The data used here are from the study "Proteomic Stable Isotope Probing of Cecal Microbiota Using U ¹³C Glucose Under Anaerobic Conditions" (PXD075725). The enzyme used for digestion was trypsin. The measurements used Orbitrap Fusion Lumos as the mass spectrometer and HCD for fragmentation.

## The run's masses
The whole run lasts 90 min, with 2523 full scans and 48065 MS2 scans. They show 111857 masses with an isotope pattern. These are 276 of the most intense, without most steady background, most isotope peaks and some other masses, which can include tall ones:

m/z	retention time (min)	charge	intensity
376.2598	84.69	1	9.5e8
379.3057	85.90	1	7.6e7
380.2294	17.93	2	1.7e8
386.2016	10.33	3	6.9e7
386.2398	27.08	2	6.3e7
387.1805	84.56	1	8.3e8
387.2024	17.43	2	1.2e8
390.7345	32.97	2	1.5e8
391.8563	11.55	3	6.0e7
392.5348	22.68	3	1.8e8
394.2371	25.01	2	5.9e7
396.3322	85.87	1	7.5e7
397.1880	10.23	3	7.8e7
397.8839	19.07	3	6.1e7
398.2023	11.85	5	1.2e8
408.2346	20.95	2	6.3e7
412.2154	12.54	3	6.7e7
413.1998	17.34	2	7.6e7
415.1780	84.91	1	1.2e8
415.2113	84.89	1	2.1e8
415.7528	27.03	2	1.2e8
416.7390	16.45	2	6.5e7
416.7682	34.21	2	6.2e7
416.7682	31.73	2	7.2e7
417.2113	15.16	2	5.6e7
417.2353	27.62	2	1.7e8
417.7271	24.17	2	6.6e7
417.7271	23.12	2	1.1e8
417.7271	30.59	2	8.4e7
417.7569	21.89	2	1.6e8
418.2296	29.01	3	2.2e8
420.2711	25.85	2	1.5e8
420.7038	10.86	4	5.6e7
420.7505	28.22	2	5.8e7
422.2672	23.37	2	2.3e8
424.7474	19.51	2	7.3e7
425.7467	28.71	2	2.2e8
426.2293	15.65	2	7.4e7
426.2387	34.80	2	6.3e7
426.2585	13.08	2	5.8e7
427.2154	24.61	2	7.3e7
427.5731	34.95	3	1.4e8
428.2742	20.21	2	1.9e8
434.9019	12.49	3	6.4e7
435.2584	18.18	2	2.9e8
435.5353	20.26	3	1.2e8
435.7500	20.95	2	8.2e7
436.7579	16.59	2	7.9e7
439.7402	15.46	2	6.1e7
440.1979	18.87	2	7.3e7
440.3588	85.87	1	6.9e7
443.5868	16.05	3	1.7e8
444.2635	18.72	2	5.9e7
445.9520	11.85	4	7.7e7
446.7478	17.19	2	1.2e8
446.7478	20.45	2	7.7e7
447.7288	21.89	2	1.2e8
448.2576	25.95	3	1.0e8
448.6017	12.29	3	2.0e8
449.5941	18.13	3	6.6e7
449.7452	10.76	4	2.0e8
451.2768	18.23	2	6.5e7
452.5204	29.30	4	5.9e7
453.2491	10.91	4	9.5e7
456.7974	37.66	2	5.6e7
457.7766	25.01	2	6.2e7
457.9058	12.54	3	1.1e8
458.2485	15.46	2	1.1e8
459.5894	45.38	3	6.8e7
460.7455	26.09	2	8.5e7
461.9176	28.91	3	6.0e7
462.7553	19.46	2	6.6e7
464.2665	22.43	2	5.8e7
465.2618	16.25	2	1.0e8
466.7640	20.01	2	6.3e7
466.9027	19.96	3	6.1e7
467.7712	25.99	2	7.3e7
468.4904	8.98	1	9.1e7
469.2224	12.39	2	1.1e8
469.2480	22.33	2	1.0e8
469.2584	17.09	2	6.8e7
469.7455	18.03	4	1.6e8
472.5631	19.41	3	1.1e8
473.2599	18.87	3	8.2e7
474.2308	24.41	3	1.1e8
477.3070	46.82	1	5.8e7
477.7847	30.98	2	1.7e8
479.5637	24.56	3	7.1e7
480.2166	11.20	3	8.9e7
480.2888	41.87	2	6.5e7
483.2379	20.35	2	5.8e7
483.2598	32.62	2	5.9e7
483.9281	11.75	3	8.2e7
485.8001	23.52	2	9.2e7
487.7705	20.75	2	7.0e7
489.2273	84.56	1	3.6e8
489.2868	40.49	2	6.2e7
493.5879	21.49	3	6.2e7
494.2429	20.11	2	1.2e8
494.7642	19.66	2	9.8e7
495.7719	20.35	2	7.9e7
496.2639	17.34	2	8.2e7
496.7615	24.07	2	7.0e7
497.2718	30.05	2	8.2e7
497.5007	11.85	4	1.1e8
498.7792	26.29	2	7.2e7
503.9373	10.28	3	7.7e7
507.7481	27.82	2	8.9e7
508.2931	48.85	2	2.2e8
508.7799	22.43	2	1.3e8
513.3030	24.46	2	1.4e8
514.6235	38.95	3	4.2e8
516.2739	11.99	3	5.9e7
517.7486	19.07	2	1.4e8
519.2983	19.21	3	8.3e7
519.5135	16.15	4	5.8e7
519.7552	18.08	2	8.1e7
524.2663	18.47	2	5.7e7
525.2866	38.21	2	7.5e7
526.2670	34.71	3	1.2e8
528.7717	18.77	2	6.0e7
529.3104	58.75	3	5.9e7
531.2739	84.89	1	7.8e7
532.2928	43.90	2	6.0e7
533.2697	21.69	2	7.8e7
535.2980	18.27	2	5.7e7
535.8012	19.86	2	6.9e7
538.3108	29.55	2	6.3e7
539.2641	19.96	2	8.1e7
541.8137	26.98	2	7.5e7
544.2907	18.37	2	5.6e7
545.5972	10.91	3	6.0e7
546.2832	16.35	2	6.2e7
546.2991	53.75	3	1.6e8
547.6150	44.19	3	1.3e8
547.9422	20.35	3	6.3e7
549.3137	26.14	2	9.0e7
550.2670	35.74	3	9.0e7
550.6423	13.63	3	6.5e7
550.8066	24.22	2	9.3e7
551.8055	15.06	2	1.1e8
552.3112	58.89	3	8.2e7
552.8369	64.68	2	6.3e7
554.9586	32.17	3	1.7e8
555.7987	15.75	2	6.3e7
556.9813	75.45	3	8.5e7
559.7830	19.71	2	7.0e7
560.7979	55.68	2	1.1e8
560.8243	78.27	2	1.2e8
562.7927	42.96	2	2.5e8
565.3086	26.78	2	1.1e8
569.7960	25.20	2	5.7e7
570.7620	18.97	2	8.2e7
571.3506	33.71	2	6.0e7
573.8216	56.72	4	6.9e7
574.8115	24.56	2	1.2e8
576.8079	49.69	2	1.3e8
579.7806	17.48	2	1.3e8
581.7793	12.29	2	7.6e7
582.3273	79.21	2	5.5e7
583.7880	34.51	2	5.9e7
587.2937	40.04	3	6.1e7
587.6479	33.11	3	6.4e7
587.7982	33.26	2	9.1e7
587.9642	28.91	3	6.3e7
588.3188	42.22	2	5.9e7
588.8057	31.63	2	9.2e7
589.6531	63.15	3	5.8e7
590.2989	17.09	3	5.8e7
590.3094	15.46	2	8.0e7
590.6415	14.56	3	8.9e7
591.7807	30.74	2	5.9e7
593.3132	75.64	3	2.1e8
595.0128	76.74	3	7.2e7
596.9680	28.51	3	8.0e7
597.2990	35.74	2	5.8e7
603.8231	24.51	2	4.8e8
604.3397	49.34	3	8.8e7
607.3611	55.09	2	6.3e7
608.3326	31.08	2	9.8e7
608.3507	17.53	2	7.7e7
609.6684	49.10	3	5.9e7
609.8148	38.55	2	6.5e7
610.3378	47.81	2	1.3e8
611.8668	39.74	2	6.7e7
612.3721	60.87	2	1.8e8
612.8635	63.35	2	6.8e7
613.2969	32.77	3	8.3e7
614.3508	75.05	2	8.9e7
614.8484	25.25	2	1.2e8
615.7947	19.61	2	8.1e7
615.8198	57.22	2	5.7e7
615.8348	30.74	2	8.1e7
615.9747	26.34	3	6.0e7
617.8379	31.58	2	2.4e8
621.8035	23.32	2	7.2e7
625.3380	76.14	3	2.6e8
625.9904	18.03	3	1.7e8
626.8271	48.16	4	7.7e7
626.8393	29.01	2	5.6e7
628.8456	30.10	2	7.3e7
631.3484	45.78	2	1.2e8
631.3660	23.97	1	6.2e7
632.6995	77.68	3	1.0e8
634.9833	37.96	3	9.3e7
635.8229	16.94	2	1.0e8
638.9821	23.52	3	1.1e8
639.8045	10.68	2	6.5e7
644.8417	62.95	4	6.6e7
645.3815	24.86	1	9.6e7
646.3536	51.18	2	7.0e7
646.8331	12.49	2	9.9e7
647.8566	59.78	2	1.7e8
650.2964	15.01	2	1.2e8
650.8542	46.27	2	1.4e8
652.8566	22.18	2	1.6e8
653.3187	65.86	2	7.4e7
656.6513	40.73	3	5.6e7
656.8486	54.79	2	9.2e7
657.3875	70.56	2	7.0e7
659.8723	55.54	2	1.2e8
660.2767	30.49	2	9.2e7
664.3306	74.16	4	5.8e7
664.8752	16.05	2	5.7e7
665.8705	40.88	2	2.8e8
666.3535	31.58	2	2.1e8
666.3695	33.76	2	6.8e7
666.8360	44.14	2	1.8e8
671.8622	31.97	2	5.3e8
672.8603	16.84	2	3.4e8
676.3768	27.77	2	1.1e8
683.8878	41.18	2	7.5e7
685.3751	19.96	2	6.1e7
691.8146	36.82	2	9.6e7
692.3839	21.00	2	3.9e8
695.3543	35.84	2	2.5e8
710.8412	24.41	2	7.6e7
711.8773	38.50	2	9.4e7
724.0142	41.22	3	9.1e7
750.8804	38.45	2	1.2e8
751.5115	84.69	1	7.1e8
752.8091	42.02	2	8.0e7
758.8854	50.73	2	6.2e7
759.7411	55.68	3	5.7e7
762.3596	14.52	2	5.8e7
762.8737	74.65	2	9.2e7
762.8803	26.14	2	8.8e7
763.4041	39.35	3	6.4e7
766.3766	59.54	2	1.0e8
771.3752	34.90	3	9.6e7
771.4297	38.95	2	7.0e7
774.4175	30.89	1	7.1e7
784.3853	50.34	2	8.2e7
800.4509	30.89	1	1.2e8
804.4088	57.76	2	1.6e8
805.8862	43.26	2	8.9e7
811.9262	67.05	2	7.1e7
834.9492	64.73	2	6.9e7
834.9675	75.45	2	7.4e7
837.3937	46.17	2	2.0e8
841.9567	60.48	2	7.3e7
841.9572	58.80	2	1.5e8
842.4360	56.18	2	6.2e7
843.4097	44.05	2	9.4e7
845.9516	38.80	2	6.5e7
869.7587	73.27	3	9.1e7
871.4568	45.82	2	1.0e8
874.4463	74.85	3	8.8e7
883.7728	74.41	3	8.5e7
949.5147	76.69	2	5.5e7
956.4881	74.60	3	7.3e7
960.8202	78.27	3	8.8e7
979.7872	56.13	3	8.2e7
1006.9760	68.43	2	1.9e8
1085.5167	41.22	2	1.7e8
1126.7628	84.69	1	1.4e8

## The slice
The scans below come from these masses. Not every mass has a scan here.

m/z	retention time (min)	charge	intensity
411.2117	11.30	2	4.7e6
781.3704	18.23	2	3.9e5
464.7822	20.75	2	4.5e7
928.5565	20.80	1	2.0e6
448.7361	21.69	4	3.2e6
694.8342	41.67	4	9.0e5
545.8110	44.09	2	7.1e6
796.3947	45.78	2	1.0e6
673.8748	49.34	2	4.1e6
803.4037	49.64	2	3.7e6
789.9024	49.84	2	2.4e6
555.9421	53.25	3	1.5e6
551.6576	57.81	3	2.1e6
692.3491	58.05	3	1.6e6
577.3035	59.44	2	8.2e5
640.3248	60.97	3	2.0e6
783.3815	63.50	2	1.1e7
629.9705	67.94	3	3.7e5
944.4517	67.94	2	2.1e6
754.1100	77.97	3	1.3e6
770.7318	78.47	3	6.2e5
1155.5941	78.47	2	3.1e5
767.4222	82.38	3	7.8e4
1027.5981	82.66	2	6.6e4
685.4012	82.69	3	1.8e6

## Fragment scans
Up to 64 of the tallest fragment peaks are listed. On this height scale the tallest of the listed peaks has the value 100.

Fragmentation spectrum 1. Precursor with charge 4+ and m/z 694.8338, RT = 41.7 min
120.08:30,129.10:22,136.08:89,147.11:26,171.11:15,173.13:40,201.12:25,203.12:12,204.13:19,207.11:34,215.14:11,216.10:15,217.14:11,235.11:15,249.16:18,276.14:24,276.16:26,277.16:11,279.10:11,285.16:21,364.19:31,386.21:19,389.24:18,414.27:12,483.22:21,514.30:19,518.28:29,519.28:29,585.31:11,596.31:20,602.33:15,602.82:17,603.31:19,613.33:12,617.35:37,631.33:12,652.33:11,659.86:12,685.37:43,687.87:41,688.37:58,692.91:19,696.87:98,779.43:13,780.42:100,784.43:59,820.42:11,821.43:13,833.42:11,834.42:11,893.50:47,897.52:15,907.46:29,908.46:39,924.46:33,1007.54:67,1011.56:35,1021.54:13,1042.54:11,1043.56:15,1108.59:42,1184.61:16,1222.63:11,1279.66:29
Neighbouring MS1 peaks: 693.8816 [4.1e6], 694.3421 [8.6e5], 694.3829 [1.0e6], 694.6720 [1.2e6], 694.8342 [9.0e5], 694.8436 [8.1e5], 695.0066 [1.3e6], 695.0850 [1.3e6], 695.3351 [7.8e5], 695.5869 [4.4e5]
Annotated peaks: 136.08 imm(Y), 519.28 y5, 147.11 y1, 129.10 y1-H2O, 204.13 y2, 834.42 y8, 279.10 b2, 833.42 y24^3+
Likeliest peptide: YDSSQGKYELADKVTAGEDSITVDGK 0.60; another sequence or form 0.40
Likely interfering peptide: AGFVNIVGNPNVGK, charge 2, m/z 693.38; its peaks: 276.14 b3, 514.30 y5, 602.33 b6, 685.37 y7, 784.43 y8, 897.52 y9, 1011.56 y10

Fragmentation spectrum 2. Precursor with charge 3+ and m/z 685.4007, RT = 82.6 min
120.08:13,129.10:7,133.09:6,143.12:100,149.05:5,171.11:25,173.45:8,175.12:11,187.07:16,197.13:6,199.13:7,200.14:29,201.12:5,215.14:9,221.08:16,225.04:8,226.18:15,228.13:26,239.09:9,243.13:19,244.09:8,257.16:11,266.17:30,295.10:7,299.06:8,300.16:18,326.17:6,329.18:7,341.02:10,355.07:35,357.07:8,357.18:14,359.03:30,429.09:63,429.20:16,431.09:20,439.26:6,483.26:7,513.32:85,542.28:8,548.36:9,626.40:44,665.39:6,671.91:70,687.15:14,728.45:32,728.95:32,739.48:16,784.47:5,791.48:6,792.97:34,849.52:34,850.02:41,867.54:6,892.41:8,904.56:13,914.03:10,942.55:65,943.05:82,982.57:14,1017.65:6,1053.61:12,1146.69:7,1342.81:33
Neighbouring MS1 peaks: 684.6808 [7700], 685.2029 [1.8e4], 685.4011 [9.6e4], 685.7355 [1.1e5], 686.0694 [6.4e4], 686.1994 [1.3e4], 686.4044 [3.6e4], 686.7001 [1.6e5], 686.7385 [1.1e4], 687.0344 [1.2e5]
Annotated peaks: 143.12 a2, 943.05 y16^2+ isotope, 671.91 y11^2+, 942.55 y16^2+, 850.02 y14^2+ isotope, 792.97 y13^2+, 849.52 y14^2+, 1342.81 y11, 728.95 y12^2+ isotope, 728.45 y12^2+, 200.14 a3, 228.13 b3, 171.11 b2, 243.13 int. EL, 300.16 int. GEL, 187.07 int. GE, 429.20 int. GELE, 357.18 b4, 120.08 imm(F), 904.56 y7, 175.12 y1, 914.03 y15^2+, 215.14 int. EL-CO, 548.36 y4, 1146.69 y9, 329.18 a4, 439.26 int. ELPV, 1017.65 y8, 791.48 y6, 326.17 int. PVE, 197.13 int. PV
Likeliest peptide: AVGELELPVEILKDFLIR 0.99

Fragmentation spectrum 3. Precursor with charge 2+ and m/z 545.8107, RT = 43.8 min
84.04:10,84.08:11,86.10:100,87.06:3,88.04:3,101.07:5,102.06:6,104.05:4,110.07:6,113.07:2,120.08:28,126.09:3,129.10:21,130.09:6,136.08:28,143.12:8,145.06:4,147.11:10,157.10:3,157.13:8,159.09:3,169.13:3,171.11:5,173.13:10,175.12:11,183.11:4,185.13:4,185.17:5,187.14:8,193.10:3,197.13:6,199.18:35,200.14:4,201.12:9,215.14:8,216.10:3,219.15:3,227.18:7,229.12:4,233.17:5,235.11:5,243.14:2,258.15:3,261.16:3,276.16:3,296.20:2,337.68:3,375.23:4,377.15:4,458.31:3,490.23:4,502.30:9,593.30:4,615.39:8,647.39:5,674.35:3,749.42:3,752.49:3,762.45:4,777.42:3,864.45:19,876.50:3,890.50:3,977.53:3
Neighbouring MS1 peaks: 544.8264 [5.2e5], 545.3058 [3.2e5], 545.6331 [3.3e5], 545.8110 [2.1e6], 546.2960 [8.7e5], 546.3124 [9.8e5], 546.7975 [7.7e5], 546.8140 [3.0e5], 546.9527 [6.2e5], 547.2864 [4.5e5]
Annotated peaks: 86.10 imm(L/I), 199.18 a2, 120.08 imm(F), 129.10 y1-H2O, 864.45 y7, 84.08 imm(K-NH3), 147.11 y1, 84.04 imm(E-H2O), 201.12 int. ID-CO, 227.18 b2, 102.06 imm(E), 130.09 y1-NH3, 233.17 int. FI-CO, 375.23 y3, 377.15 int. DNF, 229.12 int. ID, 490.23 int. IDNF, 261.16 int. FI, 276.16 y2, 88.04 imm(D), 749.42 y6, 258.15 y2-H2O, 87.06 imm(N), 977.53 y8
Likeliest peptide: LIDNFIVEK 0.99

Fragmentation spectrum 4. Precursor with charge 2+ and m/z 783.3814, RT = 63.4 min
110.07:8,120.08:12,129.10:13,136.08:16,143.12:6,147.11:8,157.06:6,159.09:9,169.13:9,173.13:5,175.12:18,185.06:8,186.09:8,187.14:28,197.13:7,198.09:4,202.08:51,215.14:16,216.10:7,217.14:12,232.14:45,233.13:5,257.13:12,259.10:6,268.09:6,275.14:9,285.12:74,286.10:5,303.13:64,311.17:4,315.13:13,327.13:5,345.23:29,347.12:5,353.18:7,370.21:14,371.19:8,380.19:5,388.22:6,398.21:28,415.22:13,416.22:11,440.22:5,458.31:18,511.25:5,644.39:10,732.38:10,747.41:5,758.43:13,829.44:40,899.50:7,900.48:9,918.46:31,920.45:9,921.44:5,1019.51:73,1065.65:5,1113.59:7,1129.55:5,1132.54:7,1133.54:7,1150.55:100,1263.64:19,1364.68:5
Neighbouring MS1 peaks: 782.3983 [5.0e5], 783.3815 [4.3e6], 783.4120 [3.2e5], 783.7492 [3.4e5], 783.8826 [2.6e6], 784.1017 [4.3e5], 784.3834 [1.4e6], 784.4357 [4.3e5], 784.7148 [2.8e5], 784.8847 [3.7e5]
Annotated peaks: 1150.55 y9, 285.12 b3-H2O, 1019.51 y8, 303.13 b3, 202.08 b2, 232.14 y2, 918.46 y7, 345.23 y3, 398.21 b4-H2O, 187.14 int. TI-CO, 1263.64 y10, 175.12 y1, 458.31 y4, 215.14 int. TI, 758.43 y6, 416.22 b4, 644.39 y5, 159.09 imm(W), 275.14 a3, 185.06 b2-NH3, 1133.54 y9-H2O isotope, 197.13 int. TI-H2O, 1132.54 y9-H2O, 216.10 int. NT, 388.22 a4, 286.10 b3-NH3, 1364.68 y11, 198.09 int. NT-H2O
Likeliest peptide: SNTIMTC[+57.0215]NWLLGR 0.99

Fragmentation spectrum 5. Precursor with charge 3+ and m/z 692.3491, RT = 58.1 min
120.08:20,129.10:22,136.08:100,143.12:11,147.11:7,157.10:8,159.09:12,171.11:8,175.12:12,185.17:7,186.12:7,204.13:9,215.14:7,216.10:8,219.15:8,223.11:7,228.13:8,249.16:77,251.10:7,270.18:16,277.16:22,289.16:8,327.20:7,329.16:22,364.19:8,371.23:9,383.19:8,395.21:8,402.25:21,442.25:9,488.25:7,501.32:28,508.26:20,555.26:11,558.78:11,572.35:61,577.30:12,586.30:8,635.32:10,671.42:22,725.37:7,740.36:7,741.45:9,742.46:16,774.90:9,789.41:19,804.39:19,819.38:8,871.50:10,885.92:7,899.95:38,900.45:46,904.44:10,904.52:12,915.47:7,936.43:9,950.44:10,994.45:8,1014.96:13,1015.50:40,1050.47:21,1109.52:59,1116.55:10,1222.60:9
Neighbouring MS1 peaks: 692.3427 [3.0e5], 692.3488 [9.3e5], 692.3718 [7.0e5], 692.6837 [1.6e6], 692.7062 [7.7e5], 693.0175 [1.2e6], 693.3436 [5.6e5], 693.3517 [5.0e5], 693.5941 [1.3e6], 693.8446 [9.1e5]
Annotated peaks: 136.08 imm(Y), 249.16 a2, 1109.52 y10, 900.45 y16^2+ isotope, 899.95 y16^2+, 129.10 y1-H2O, 277.16 b2, 555.26 y10^2+, 1222.60 y11, 204.13 y2, 774.90 y14^2+, 994.45 y9-H2O, 364.19 b3, 725.37 y13^2+, 327.20 int. VNL, 186.12 y2-H2O, 740.36 b6, 147.11 y1
Likeliest peptide: YLSYVNLLPGKYDETDGK 0.99
Likely interfering peptide: KISELGIYPAVDPLESTSR, charge 3, m/z 692.37; its peaks: 175.12 y1, 741.45 b7, 789.41 y7, 904.44 y8, 904.52 b8

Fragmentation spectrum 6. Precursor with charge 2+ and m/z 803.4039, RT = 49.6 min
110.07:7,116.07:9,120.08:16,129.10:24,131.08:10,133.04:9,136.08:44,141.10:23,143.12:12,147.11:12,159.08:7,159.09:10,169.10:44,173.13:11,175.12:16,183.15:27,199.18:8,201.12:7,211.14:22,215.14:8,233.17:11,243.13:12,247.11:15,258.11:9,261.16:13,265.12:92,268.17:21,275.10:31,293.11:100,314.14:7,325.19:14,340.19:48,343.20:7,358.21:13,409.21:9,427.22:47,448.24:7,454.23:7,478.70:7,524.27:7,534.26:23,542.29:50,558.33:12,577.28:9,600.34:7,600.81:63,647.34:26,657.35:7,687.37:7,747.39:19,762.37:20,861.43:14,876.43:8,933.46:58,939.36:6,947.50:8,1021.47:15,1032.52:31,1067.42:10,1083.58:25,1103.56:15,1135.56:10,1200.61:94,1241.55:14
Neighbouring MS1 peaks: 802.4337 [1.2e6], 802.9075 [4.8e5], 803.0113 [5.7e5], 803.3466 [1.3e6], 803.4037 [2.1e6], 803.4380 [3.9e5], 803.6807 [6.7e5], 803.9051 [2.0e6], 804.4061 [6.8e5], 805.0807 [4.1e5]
Annotated peaks: 293.11 b2, 1200.61 y12, 265.12 a2, 600.81 y12^2+, 933.46 y9, 169.10 int. PA, 136.08 imm(Y), 275.10 b2-H2O, 1032.52 y10, 183.15 int. IP-CO, 129.10 y1-H2O, 141.10 int. PA-CO, 211.14 int. IP, 268.17 int. PAV, 747.39 y7, 1103.56 y11, 325.19 int. PAVG, 243.13 int. IE, 147.11 y1, 131.08 int. AS-CO, 577.28 y5, 876.43 y8, 215.14 int. IE-CO, 657.35 y13^2+, 448.24 y4, 159.08 int. AS, 454.23 int. PAVGE
Likeliest peptide: EYIPAVGEGIEE[+14.0157]ASK 0.85; another sequence or form 0.15

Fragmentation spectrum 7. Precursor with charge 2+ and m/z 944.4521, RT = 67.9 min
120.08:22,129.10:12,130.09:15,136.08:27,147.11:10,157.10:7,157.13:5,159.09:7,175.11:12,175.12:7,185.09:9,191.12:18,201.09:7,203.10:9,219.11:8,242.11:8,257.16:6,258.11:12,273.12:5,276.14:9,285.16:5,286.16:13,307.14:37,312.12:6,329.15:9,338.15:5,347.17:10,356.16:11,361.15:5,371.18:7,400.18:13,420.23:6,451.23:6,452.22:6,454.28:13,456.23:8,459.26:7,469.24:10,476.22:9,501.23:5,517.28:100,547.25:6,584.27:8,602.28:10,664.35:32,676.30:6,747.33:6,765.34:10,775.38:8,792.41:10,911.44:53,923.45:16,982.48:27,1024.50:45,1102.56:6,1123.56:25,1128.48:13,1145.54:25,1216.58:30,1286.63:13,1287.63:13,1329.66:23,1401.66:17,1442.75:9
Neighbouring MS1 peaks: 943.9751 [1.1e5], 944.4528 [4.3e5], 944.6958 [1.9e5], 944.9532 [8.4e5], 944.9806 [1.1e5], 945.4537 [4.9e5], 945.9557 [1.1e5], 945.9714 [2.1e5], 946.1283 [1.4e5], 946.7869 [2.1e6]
Annotated peaks: 517.28 y4, 1024.50 y8, 307.14 y2, 664.35 y5, 136.08 imm(Y), 1123.56 y9, 120.08 imm(F), 1401.66 y11, 923.45 y7, 130.09 y1-NH3, 1287.63 y10 isotope, 1286.63 y10, 175.11 a2, 129.10 y1-H2O, 356.16 b5-H2O, 765.34 b8, 469.24 b6-H2O, 792.41 y6, 147.11 y1, 602.28 b7, 203.10 b2, 185.09 b2-H2O, 276.14 int. QF, 242.11 b3-H2O, 775.38 y6-NH3, 584.27 b7-H2O, 371.18 int. PIC[+57.0215], 747.33 b8-H2O, 420.23 y3, 361.15 int. TMQ, 285.16 int. GGGL, 273.12 int. TGGG
Likeliest peptide: TTGGGLDYVTMQFPIC[+57.0215]K 0.99

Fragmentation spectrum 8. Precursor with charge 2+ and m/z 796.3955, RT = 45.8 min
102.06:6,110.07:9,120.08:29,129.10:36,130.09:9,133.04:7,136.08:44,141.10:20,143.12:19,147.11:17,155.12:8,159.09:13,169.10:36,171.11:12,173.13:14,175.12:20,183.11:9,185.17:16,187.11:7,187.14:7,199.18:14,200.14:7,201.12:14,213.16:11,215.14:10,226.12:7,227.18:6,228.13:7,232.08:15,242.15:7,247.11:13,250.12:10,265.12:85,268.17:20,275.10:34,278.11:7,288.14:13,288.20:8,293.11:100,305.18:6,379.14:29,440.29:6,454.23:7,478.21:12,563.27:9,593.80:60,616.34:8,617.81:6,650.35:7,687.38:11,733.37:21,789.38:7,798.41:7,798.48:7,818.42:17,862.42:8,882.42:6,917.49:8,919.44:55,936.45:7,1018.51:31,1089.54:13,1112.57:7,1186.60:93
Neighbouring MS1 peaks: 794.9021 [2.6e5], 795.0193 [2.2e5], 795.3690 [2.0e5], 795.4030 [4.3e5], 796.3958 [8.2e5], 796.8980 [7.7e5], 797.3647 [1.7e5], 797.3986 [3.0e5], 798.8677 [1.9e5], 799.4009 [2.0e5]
Compared with scan 6, this peptide measures about 14.02 Da lighter. The peaks in common include that scan's b2 and y1. Moved by the same mass: that scan's y5 to 563.27, y7 to 733.37, y8 to 862.42, y9 to 919.44, y10 to 1018.51.
Annotated peaks: 293.11 b2, 1186.60 y12, 265.12 a2, 593.80 y12^2+, 919.44 y9, 136.08 imm(Y), 169.10 int. PA, 129.10 y1-H2O, 275.10 b2-H2O, 1018.51 y10, 733.37 y7, 268.17 int. PAV, 141.10 int. PA-CO, 143.12 int. AV-CO, 147.11 y1, 1089.54 y11, 171.11 int. AV, 563.27 y5, 130.09 y1-NH3, 862.42 y8, 228.13 int. AVG, 650.35 y13^2+, 454.23 int. PAVGE, 305.18 y3, 102.06 a1
Likeliest peptide: EYIPAVGEGIEEASK 0.99

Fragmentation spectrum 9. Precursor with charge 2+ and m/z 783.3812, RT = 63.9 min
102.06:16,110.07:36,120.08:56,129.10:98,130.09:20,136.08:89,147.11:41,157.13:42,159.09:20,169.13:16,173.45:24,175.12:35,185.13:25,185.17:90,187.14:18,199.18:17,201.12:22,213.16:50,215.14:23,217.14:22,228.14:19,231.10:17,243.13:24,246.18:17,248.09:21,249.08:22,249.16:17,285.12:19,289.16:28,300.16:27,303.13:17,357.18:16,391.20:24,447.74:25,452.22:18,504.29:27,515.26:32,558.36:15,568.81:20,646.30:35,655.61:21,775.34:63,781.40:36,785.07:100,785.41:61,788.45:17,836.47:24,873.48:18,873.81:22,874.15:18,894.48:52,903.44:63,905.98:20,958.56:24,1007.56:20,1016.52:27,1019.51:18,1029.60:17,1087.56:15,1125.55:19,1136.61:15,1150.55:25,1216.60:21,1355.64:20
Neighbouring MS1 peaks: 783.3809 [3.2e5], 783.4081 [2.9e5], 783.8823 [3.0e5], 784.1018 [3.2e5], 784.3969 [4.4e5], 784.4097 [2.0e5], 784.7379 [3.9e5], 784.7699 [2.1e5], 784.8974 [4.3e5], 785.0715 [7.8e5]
Same precursor as scan 4 and at about the same time. Recurring here: that scan's b3, y1, y8 and y9.
Annotated peaks: 175.12 y1, 1150.55 y9, 159.09 imm(W), 285.12 b3-H2O, 1019.51 y8, 303.13 b3
Likeliest peptide: SNTIMTC[+57.0215]NWLLGR 0.90

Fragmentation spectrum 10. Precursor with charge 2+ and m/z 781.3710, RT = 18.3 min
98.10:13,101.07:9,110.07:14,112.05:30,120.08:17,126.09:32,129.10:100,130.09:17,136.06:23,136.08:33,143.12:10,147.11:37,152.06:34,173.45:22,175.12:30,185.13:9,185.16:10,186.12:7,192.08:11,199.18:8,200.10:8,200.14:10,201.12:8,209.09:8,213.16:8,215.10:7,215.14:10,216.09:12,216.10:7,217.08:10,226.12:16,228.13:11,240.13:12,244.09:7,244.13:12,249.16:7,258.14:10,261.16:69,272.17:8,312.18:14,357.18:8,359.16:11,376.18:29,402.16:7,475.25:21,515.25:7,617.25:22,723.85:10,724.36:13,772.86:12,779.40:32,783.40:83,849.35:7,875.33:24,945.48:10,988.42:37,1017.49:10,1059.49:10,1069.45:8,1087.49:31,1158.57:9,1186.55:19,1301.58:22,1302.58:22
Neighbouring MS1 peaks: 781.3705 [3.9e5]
Annotated peaks: 129.10 y1-H2O, 261.16 y2, 147.11 y1, 988.42 b8, 1087.49 b9, 376.18 y3, 875.33 b7, 1302.58 b11 isotope, 617.25 b5, 1301.58 b11, 475.25 y4, 1186.55 b10, 130.09 y1-NH3, 724.36 y12^2+ isotope, 772.86 prec-NH3^2+, 244.13 y2-NH3, 359.16 y3-NH3, 945.48 y8, 723.85 y12^2+, 1059.49 a9, 1158.57 a10
Likeliest peptide: DRETDEELVVDNK 0.99

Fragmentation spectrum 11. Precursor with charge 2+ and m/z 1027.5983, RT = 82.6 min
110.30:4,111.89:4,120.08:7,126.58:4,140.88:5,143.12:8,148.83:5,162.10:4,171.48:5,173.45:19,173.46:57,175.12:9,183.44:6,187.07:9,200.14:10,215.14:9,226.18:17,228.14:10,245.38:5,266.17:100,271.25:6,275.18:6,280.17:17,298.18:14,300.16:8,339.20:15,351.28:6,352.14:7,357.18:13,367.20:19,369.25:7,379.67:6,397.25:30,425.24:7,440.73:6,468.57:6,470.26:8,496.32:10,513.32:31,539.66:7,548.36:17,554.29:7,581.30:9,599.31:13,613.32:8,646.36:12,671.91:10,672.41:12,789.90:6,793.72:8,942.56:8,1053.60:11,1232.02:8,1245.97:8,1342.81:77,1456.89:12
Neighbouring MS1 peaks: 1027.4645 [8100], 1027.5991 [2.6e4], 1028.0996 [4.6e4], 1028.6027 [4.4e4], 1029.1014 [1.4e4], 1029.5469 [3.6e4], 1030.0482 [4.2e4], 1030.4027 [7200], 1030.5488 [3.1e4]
The same neutral mass as scan 2, at another charge and at about the same time. Shared peaks include scan 2's b3, b4, y1, y4, y11, y11^2+ and y16^2+.
Annotated peaks: 1342.81 y11, 548.36 y4, 357.18 b4, 599.31 b6, 646.36 y5-NH3, 672.41 y11^2+ isotope, 228.14 b3, 671.91 y11^2+, 200.14 a3, 175.12 y1, 581.30 b6-H2O, 300.16 int. GEL, 470.26 b5, 143.12 a2, 942.56 y16^2+, 120.08 imm(F)
Likeliest peptide: AVGELELPVEILKDFLIR 0.90

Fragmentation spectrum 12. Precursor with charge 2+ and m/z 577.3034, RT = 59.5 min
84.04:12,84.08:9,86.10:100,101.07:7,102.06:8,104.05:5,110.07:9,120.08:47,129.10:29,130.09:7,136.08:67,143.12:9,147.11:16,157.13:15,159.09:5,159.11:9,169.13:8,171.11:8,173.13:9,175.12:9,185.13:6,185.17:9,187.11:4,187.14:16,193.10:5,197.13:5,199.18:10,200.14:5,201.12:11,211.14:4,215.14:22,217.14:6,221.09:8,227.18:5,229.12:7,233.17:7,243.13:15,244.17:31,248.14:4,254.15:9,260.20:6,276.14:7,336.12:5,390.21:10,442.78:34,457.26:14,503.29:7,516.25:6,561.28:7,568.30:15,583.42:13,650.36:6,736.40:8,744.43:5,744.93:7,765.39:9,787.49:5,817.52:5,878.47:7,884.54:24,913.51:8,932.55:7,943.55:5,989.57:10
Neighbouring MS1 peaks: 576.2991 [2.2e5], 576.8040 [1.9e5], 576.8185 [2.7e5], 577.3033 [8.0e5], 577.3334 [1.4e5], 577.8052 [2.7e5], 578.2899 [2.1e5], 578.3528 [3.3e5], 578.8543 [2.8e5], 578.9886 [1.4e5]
Annotated peaks: 86.10 imm(L/I), 120.08 imm(F), 568.30 prec-H2O^2+, 84.04 imm(Q-NH3), 390.21 y4, 765.39 y7, 175.12 y1, 503.29 y5, 878.47 y8, 101.07 a1, 276.14 b2, 650.36 y6, 248.14 a2
Likeliest peptide: QFIDFLGTGR 0.99
Likely interfering peptide: YGDSFPLLIK, charge 2, m/z 576.82; its peaks: 147.11 y1, 221.09 b2, 260.20 y2, 336.12 b3, 583.42 y5, 817.52 y7, 932.55 y8, 989.57 y9

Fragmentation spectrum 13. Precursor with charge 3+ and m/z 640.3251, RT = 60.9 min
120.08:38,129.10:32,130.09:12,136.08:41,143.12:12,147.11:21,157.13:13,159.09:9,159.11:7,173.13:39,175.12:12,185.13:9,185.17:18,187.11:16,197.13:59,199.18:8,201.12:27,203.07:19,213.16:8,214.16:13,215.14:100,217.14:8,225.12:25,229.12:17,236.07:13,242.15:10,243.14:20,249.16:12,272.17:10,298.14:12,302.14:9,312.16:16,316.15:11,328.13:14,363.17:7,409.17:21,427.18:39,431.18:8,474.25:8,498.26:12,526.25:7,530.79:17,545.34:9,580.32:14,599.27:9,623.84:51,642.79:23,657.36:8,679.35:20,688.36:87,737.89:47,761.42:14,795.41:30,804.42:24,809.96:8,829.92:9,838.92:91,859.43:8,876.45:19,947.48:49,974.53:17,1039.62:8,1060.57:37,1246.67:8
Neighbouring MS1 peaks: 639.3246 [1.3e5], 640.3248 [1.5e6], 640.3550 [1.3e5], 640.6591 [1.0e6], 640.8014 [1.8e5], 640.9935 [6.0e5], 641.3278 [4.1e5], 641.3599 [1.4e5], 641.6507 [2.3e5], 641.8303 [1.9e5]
Annotated peaks: 215.14 a2, 838.92 y15^2+, 688.36 y12^2+, 623.84 y11^2+, 947.48 y8, 737.89 y13^2+, 427.18 b4-H2O, 173.13 int. LS-CO, 1060.57 y9, 129.10 y1-H2O, 795.41 y14^2+, 201.12 int. LS, 225.12 b2-H2O, 147.11 y1, 243.14 b2, 679.35 y12-H2O^2+, 876.45 y7, 203.07 int. SD, 185.17 int. VI-CO, 229.12 int. VE, 530.79 y9^2+, 312.16 b3-H2O, 187.11 int. SV, 761.42 y6, 580.32 y10^2+, 157.13 int. IA-CO, 130.09 y1-NH3, 298.14 int. LSD-H2O, 316.15 int. LSD, 545.34 y4, 302.14 int. SDV, 829.92 y15-H2O^2+, 185.13 int. IA, 213.16 int. VI, 474.25 y8^2+, 1246.67 y11, 431.18 int. SDVE, 526.25 b5-H2O, 159.11 int. SV-CO
Likeliest peptide: ELSDVESVIADTDRLEK 0.99

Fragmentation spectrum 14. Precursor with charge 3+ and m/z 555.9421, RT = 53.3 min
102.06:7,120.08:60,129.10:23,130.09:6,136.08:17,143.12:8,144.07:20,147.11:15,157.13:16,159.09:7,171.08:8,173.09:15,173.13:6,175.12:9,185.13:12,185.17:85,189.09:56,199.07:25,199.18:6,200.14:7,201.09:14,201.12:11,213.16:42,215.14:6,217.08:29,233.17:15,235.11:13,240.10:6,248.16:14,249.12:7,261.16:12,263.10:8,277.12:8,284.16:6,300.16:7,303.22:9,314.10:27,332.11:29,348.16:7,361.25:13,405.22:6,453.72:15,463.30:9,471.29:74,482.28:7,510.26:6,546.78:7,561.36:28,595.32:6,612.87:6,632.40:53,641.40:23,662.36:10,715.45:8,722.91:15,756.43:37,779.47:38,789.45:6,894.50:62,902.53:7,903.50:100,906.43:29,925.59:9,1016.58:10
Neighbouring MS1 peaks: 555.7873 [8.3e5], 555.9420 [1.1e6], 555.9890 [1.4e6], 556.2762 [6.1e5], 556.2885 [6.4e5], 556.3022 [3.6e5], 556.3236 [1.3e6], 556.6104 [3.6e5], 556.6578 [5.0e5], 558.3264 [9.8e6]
Annotated peaks: 120.08 imm(F), 906.43 y7, 453.72 y7^2+, 173.09 a2, 201.09 b2, 175.12 y1, 348.16 b3, 102.06 imm(E), 510.26 y8^2+, 595.32 y10^2+
Likeliest peptide: AEFEAVIPDFDKER 0.80; another sequence or form 0.20
Likely interfering peptide: DTDFASILTK, charge 2, m/z 555.79; its peaks: 147.11 y1, 217.08 b2, 248.16 y2, 332.11 b3, 361.25 y3, 561.36 y5, 632.40 y6, 779.47 y7, 894.50 y8

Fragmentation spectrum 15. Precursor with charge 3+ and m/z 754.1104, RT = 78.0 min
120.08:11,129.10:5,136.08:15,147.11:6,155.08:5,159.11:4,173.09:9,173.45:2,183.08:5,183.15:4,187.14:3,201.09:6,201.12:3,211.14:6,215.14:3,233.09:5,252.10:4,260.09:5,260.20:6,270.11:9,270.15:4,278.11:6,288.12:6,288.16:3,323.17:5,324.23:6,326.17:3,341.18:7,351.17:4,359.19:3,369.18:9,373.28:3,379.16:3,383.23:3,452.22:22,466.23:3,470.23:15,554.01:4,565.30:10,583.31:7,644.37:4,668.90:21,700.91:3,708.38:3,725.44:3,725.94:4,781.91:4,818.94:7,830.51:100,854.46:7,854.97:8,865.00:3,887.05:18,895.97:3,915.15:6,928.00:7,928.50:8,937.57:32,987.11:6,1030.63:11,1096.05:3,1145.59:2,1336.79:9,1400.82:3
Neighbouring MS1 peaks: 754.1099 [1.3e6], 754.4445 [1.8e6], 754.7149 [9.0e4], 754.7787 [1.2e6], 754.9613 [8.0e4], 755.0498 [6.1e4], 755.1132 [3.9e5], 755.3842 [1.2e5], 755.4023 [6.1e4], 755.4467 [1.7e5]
Annotated peaks: 830.51 y14^2+, 937.57 y16^2+, 668.90 y11^2+, 887.05 y15^2+, 470.23 b5-H2O, 1030.63 y18^2+, 173.09 a2, 270.11 b3-H2O, 369.18 b4-H2O, 1336.79 y11, 583.31 b6-H2O, 211.14 int. LP, 201.09 b2, 288.12 b3, 260.20 y2, 987.11 y17^2+, 147.11 y1, 324.23 int. LPL, 129.10 y1-H2O, 183.08 b2-H2O, 270.15 int. SVT-H2O, 725.94 y12^2+ isotope, 183.15 int. LP-CO, 725.44 y12^2+, 288.16 int. SVT, 359.19 int. ASVT, 373.28 y3, 187.14 y3^2+, 215.14 int. TL, 201.12 int. VT
Likeliest peptide: EASVTLPLLPPERIEEILLK 0.99

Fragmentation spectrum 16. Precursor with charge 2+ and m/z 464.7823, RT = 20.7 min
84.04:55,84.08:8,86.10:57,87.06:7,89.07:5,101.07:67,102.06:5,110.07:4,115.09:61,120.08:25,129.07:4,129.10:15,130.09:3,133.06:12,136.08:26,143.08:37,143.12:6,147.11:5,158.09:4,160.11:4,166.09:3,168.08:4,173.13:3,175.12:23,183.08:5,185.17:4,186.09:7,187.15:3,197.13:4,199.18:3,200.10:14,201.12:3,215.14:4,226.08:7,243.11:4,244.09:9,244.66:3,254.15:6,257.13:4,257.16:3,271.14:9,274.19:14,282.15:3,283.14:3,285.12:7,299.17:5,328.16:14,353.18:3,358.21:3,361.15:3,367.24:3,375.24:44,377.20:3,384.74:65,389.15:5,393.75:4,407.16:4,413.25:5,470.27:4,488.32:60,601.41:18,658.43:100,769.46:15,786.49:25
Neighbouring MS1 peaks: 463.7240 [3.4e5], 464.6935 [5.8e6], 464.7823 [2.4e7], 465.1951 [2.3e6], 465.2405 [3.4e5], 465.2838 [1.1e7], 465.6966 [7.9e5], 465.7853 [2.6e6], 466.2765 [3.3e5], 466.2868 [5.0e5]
Annotated peaks: 658.43 y6, 101.07 imm(Q), 384.74 y7-H2O^2+, 115.09 a2, 488.32 y4, 86.10 imm(L/I), 84.04 imm(Q-NH3), 375.24 y3, 143.08 b2, 786.49 y7, 175.12 y1, 601.41 y5, 769.46 y7-NH3, 328.16 b4, 274.19 y2, 200.10 int. AQ, 271.14 b3, 186.09 int. QG, 299.17 int. QGI, 257.13 int. AQG, 393.75 y7^2+, 197.13 int. LT-H2O, 215.14 int. LT, 158.09 y1-NH3, 173.13 int. TV-CO, 187.15 int. LT-CO, 244.66 y4^2+, 201.12 int. TV, 257.16 y2-NH3, 358.21 y3-NH3
Likeliest peptide: AAQGILTVR 0.99

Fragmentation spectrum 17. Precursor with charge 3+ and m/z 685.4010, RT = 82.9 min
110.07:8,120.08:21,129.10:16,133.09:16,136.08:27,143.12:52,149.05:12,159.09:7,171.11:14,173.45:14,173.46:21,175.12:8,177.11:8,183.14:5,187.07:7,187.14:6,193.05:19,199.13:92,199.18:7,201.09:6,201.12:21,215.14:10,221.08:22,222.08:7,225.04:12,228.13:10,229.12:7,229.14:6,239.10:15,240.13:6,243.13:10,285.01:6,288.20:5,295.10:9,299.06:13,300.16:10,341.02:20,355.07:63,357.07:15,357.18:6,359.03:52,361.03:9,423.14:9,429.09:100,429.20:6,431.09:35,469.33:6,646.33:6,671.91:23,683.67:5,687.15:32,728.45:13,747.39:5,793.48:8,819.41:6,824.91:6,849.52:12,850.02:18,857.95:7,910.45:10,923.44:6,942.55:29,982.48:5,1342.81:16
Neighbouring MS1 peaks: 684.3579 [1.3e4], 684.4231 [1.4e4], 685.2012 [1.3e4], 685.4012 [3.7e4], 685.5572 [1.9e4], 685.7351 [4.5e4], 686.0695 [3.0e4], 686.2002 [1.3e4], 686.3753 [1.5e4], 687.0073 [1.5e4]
Same neutral mass as scan 11, at another charge and at about the same time. Shared peaks include that scan's b3, b4, y1, y11, y11^2+ and y16^2+.
Annotated peaks: 143.12 a2, 942.55 y16^2+, 671.91 y11^2+, 120.08 imm(F), 850.02 y14^2+ isotope, 1342.81 y11, 171.11 b2, 728.45 y12^2+, 849.52 y14^2+, 228.13 b3, 175.12 y1, 357.18 b4, 288.20 y2
Likeliest peptide: AVGELELPVEILKDFLIR 0.90

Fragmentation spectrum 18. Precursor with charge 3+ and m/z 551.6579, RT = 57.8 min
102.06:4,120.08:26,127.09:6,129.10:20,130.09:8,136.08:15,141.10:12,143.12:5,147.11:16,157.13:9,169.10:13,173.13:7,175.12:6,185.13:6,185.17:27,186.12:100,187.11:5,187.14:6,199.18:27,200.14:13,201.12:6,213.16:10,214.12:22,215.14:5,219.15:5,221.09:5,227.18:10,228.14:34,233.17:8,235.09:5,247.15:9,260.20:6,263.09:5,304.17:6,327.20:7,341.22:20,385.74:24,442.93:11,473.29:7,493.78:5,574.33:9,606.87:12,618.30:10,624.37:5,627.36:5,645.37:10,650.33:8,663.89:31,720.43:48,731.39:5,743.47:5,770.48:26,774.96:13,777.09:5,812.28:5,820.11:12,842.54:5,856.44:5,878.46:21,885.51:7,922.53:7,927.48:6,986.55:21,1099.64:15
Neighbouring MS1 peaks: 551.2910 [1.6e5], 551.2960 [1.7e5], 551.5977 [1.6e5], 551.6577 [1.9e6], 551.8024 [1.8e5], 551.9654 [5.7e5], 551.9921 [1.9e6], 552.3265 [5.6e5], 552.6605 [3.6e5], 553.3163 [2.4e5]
Annotated peaks: 186.12 a2, 720.43 y13^2+, 228.14 int. LN, 663.89 y12^2+, 185.17 int. VL-CO, 199.18 int. IL-CO, 770.48 y7, 385.74 y7^2+, 214.12 b2, 986.55 y9, 341.22 int. LNI, 129.10 y1-H2O, 147.11 y1, 1099.64 y10, 200.14 int. LN-CO, 606.87 y11^2+, 442.93 y12^3+, 227.18 int. IL, 213.16 int. VL, 130.09 y1-NH3, 885.51 y8, 327.20 b3, 260.20 y2, 187.14 int. LT-CO, 215.14 int. LT, 624.37 int. PKEGVI, 493.78 y9^2+, 102.06 imm(E)
Likeliest peptide: NVLNILTDPKEGVIK 0.99

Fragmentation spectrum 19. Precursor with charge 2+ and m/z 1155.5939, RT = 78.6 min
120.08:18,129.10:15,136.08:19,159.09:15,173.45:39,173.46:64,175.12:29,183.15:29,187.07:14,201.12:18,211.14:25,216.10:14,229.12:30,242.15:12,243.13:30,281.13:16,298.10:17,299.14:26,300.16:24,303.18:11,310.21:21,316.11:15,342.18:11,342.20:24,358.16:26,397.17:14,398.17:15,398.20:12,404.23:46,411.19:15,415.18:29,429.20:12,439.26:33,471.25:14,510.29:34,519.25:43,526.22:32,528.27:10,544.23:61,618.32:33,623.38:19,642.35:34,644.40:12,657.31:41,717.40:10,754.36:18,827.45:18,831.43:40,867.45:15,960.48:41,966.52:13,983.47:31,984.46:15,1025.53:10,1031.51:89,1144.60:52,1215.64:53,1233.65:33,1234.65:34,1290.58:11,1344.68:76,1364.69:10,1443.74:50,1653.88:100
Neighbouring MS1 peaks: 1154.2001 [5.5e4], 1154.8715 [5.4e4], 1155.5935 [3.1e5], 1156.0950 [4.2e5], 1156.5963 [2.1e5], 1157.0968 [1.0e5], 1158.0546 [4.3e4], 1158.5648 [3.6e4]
Annotated peaks: 1653.88 y15, 1031.51 y9, 1344.68 y12, 1215.64 y11, 1144.60 y10, 1443.74 y13, 404.23 y3, 519.25 y4, 960.48 y8, 657.31 b6, 831.43 y7, 510.29 int. PIVEA, 618.32 y5, 439.26 int. EPIV, 229.12 b2, 243.13 int. LE, 183.15 int. PI-CO, 415.18 int. DLEG, 175.12 y1, 358.16 int. DLE, 211.14 int. PI, 342.20 b3, 300.16 int. LEG, 310.21 int. PIV, 623.38 int. PIVEAL, 754.36 b7, 201.12 a2, 827.45 y15^2+, 298.10 int. EGE-H2O, 316.11 int. EGE, 867.45 b8, 471.25 b4, 187.07 int. EG, 966.52 b9, 429.20 int. LEGE, 303.18 y2, 528.27 b5, 717.40 y6
Likeliest peptide: IDLEGEPIVEALAENVVDTQR 0.99

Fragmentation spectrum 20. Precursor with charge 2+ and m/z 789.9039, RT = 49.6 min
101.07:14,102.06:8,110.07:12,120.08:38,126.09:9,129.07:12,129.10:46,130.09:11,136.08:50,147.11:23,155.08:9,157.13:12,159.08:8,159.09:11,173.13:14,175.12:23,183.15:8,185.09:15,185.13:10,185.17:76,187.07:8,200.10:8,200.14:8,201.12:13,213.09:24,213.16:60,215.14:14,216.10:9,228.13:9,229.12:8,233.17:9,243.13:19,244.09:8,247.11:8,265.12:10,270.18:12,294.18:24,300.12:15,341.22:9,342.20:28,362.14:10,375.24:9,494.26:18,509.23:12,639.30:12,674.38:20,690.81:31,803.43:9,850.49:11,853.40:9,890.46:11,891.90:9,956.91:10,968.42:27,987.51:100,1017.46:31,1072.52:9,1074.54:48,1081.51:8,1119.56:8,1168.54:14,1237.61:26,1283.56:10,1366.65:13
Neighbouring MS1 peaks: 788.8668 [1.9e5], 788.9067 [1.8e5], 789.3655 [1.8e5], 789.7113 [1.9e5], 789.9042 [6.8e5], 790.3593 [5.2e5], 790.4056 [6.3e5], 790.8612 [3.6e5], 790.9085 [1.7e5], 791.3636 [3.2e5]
Annotated peaks: 987.51 y9, 185.17 a2, 213.16 b2, 136.08 imm(Y), 1074.54 y10, 342.20 b3, 1237.61 y11, 175.12 y1, 674.38 y6, 243.13 int. LE, 494.26 y9^2+, 185.09 int. SP, 215.14 int. LE-CO, 173.13 int. SL-CO, 1366.65 y12, 201.12 int. SL, 890.46 y8, 375.24 y3, 803.43 y7, 159.08 int. EG-CO, 187.07 int. EG, 102.06 imm(E)
Likeliest peptide: VLEYSPSEGIESLR 0.99

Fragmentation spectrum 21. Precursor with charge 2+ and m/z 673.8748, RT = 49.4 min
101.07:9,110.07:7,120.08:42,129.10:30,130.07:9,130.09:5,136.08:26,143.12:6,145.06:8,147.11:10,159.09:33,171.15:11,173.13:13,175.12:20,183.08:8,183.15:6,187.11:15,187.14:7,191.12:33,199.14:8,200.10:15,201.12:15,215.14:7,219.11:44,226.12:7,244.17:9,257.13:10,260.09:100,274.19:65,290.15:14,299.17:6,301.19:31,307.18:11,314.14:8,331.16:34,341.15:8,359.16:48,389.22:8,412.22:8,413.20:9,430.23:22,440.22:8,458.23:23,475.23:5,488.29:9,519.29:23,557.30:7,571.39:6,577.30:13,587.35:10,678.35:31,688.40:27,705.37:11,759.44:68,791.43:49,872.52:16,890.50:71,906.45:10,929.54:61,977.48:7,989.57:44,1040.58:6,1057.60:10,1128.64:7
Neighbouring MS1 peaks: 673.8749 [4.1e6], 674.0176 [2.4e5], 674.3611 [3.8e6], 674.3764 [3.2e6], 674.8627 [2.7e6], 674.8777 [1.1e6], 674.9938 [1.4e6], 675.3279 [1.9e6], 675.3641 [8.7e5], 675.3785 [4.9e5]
Annotated peaks: 759.44 y7, 274.19 y2, 929.54 y9, 219.11 b2, 120.08 imm(F), 191.12 a2, 688.40 y6, 175.12 y1, 872.52 y8, 290.15 b3, 257.13 int. AQG, 587.35 y5, 1057.60 y10, 101.07 imm(Q), 488.29 y4, 389.22 y3, 1128.64 y11, 299.17 int. QGI, 1040.58 y10-NH3, 475.23 b5
Likeliest peptide: FAAQGIATVVDVR 0.99
Likely interfering peptide: SGDVVVITFEGPK, charge 2, m/z 674.36; its peaks: 145.06 b2, 147.11 y1, 244.17 y2, 260.09 b3, 301.19 y3, 359.16 b4, 430.23 y4, 458.23 b5, 557.30 b6, 577.30 y5, 678.35 y6, 791.43 y7, 890.50 y8, 989.57 y9

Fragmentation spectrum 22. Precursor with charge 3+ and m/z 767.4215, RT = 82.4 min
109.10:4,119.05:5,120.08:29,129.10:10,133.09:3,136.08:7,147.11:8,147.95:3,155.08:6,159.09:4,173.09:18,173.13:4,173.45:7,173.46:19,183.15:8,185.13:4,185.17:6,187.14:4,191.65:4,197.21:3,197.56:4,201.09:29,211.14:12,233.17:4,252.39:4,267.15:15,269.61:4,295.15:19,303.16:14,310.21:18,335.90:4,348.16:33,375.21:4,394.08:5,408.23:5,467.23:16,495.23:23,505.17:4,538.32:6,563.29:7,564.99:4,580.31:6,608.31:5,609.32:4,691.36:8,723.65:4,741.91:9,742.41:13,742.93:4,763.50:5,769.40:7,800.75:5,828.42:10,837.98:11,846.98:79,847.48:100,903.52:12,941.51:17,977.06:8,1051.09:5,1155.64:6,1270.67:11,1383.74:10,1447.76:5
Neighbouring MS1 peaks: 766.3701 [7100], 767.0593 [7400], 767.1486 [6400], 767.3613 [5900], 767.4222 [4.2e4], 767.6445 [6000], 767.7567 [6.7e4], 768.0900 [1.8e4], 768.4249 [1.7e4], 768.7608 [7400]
Annotated peaks: 847.48 y16^2+ isotope, 846.98 y16^2+, 348.16 b3, 201.09 b2, 120.08 imm(F), 495.23 b4, 295.15 int. FF, 310.21 int. PLV, 173.09 a2, 941.51 y9, 467.23 a4, 267.15 int. FF-CO, 742.41 y14^2+ isotope, 903.52 y17^2+, 211.14 int. IP, 837.98 y16-H2O^2+, 1270.67 y12, 129.10 y1-H2O, 1383.74 y13, 828.42 y8, 741.91 y14^2+, 977.06 y18^2+, 147.11 y1, 183.15 int. IP-CO, 691.36 y7, 1155.64 y11, 580.31 a5, 538.32 int. PLVID, 408.23 int. FFI, 608.31 b5
Likeliest peptide: AEFFIPLVIDTLIHSGEATVK 0.99

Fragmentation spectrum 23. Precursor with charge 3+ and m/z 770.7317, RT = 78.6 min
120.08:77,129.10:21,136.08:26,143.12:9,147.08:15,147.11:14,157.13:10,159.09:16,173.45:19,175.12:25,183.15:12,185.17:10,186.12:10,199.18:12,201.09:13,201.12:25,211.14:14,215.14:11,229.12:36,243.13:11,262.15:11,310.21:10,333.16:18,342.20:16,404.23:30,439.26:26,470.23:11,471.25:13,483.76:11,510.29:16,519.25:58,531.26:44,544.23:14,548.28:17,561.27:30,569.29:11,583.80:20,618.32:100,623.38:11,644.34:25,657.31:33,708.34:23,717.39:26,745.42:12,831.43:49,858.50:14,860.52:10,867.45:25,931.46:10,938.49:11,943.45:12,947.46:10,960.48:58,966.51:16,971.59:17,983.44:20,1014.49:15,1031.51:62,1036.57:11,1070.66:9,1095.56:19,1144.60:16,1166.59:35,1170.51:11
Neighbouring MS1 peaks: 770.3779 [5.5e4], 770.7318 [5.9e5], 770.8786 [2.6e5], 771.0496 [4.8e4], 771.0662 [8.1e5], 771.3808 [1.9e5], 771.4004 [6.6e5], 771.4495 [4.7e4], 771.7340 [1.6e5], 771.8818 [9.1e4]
Same neutral mass as scan 19, at another charge and at about the same time. Shared peaks include that scan's y3, y4, y5, y6, y7, y8, y9 and y10.
Annotated peaks: 618.32 y5, 1031.51 y9, 519.25 y4, 960.48 y8, 831.43 y7, 229.12 b2, 1166.59 b11, 657.31 b6, 404.23 y3, 717.39 y6, 439.26 int. EPIV, 175.12 y1, 201.12 a2, 867.45 b8, 1095.56 b10, 1144.60 y10, 966.51 b9, 510.29 int. PIVEA, 342.20 b3, 1014.49 y9-NH3, 211.14 int. PI, 201.09 int. EA, 471.25 b4, 183.15 int. PI-CO, 943.45 y8-NH3, 243.13 int. LE, 215.14 int. LE-CO, 623.38 int. PIVEAL, 310.21 int. PIV
Likeliest peptide: IDLEGEPIVEALAENVVDTQR 0.99

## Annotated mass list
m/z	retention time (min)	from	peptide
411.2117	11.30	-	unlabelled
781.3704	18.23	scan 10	DRETDEELVVDNK
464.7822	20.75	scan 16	AAQGILTVR
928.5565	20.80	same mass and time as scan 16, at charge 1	AAQGILTVR
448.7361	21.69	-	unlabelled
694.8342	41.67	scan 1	YDSSQGKYELADKVTAGEDSITVDGK (uncertain)
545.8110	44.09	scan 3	LIDNFIVEK
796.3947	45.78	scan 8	EYIPAVGEGIEEASK
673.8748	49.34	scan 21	FAAQGIATVVDVR
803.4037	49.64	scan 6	EYIPAVGEGIEE[+14.0157]ASK
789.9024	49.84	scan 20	VLEYSPSEGIESLR
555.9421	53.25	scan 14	AEFEAVIPDFDKER (uncertain)
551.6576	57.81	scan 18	NVLNILTDPKEGVIK
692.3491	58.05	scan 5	YLSYVNLLPGKYDETDGK
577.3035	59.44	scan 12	QFIDFLGTGR
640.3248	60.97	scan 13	ELSDVESVIADTDRLEK
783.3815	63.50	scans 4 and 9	SNTIMTC[+57.0215]NWLLGR
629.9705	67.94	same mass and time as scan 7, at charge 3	TTGGGLDYVTMQFPIC[+57.0215]K
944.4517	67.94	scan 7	TTGGGLDYVTMQFPIC[+57.0215]K
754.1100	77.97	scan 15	EASVTLPLLPPERIEEILLK
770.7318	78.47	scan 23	IDLEGEPIVEALAENVVDTQR
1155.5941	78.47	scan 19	IDLEGEPIVEALAENVVDTQR
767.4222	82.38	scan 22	AEFFIPLVIDTLIHSGEATVK
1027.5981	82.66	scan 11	AVGELELPVEILKDFLIR
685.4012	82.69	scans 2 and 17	AVGELELPVEILKDFLIR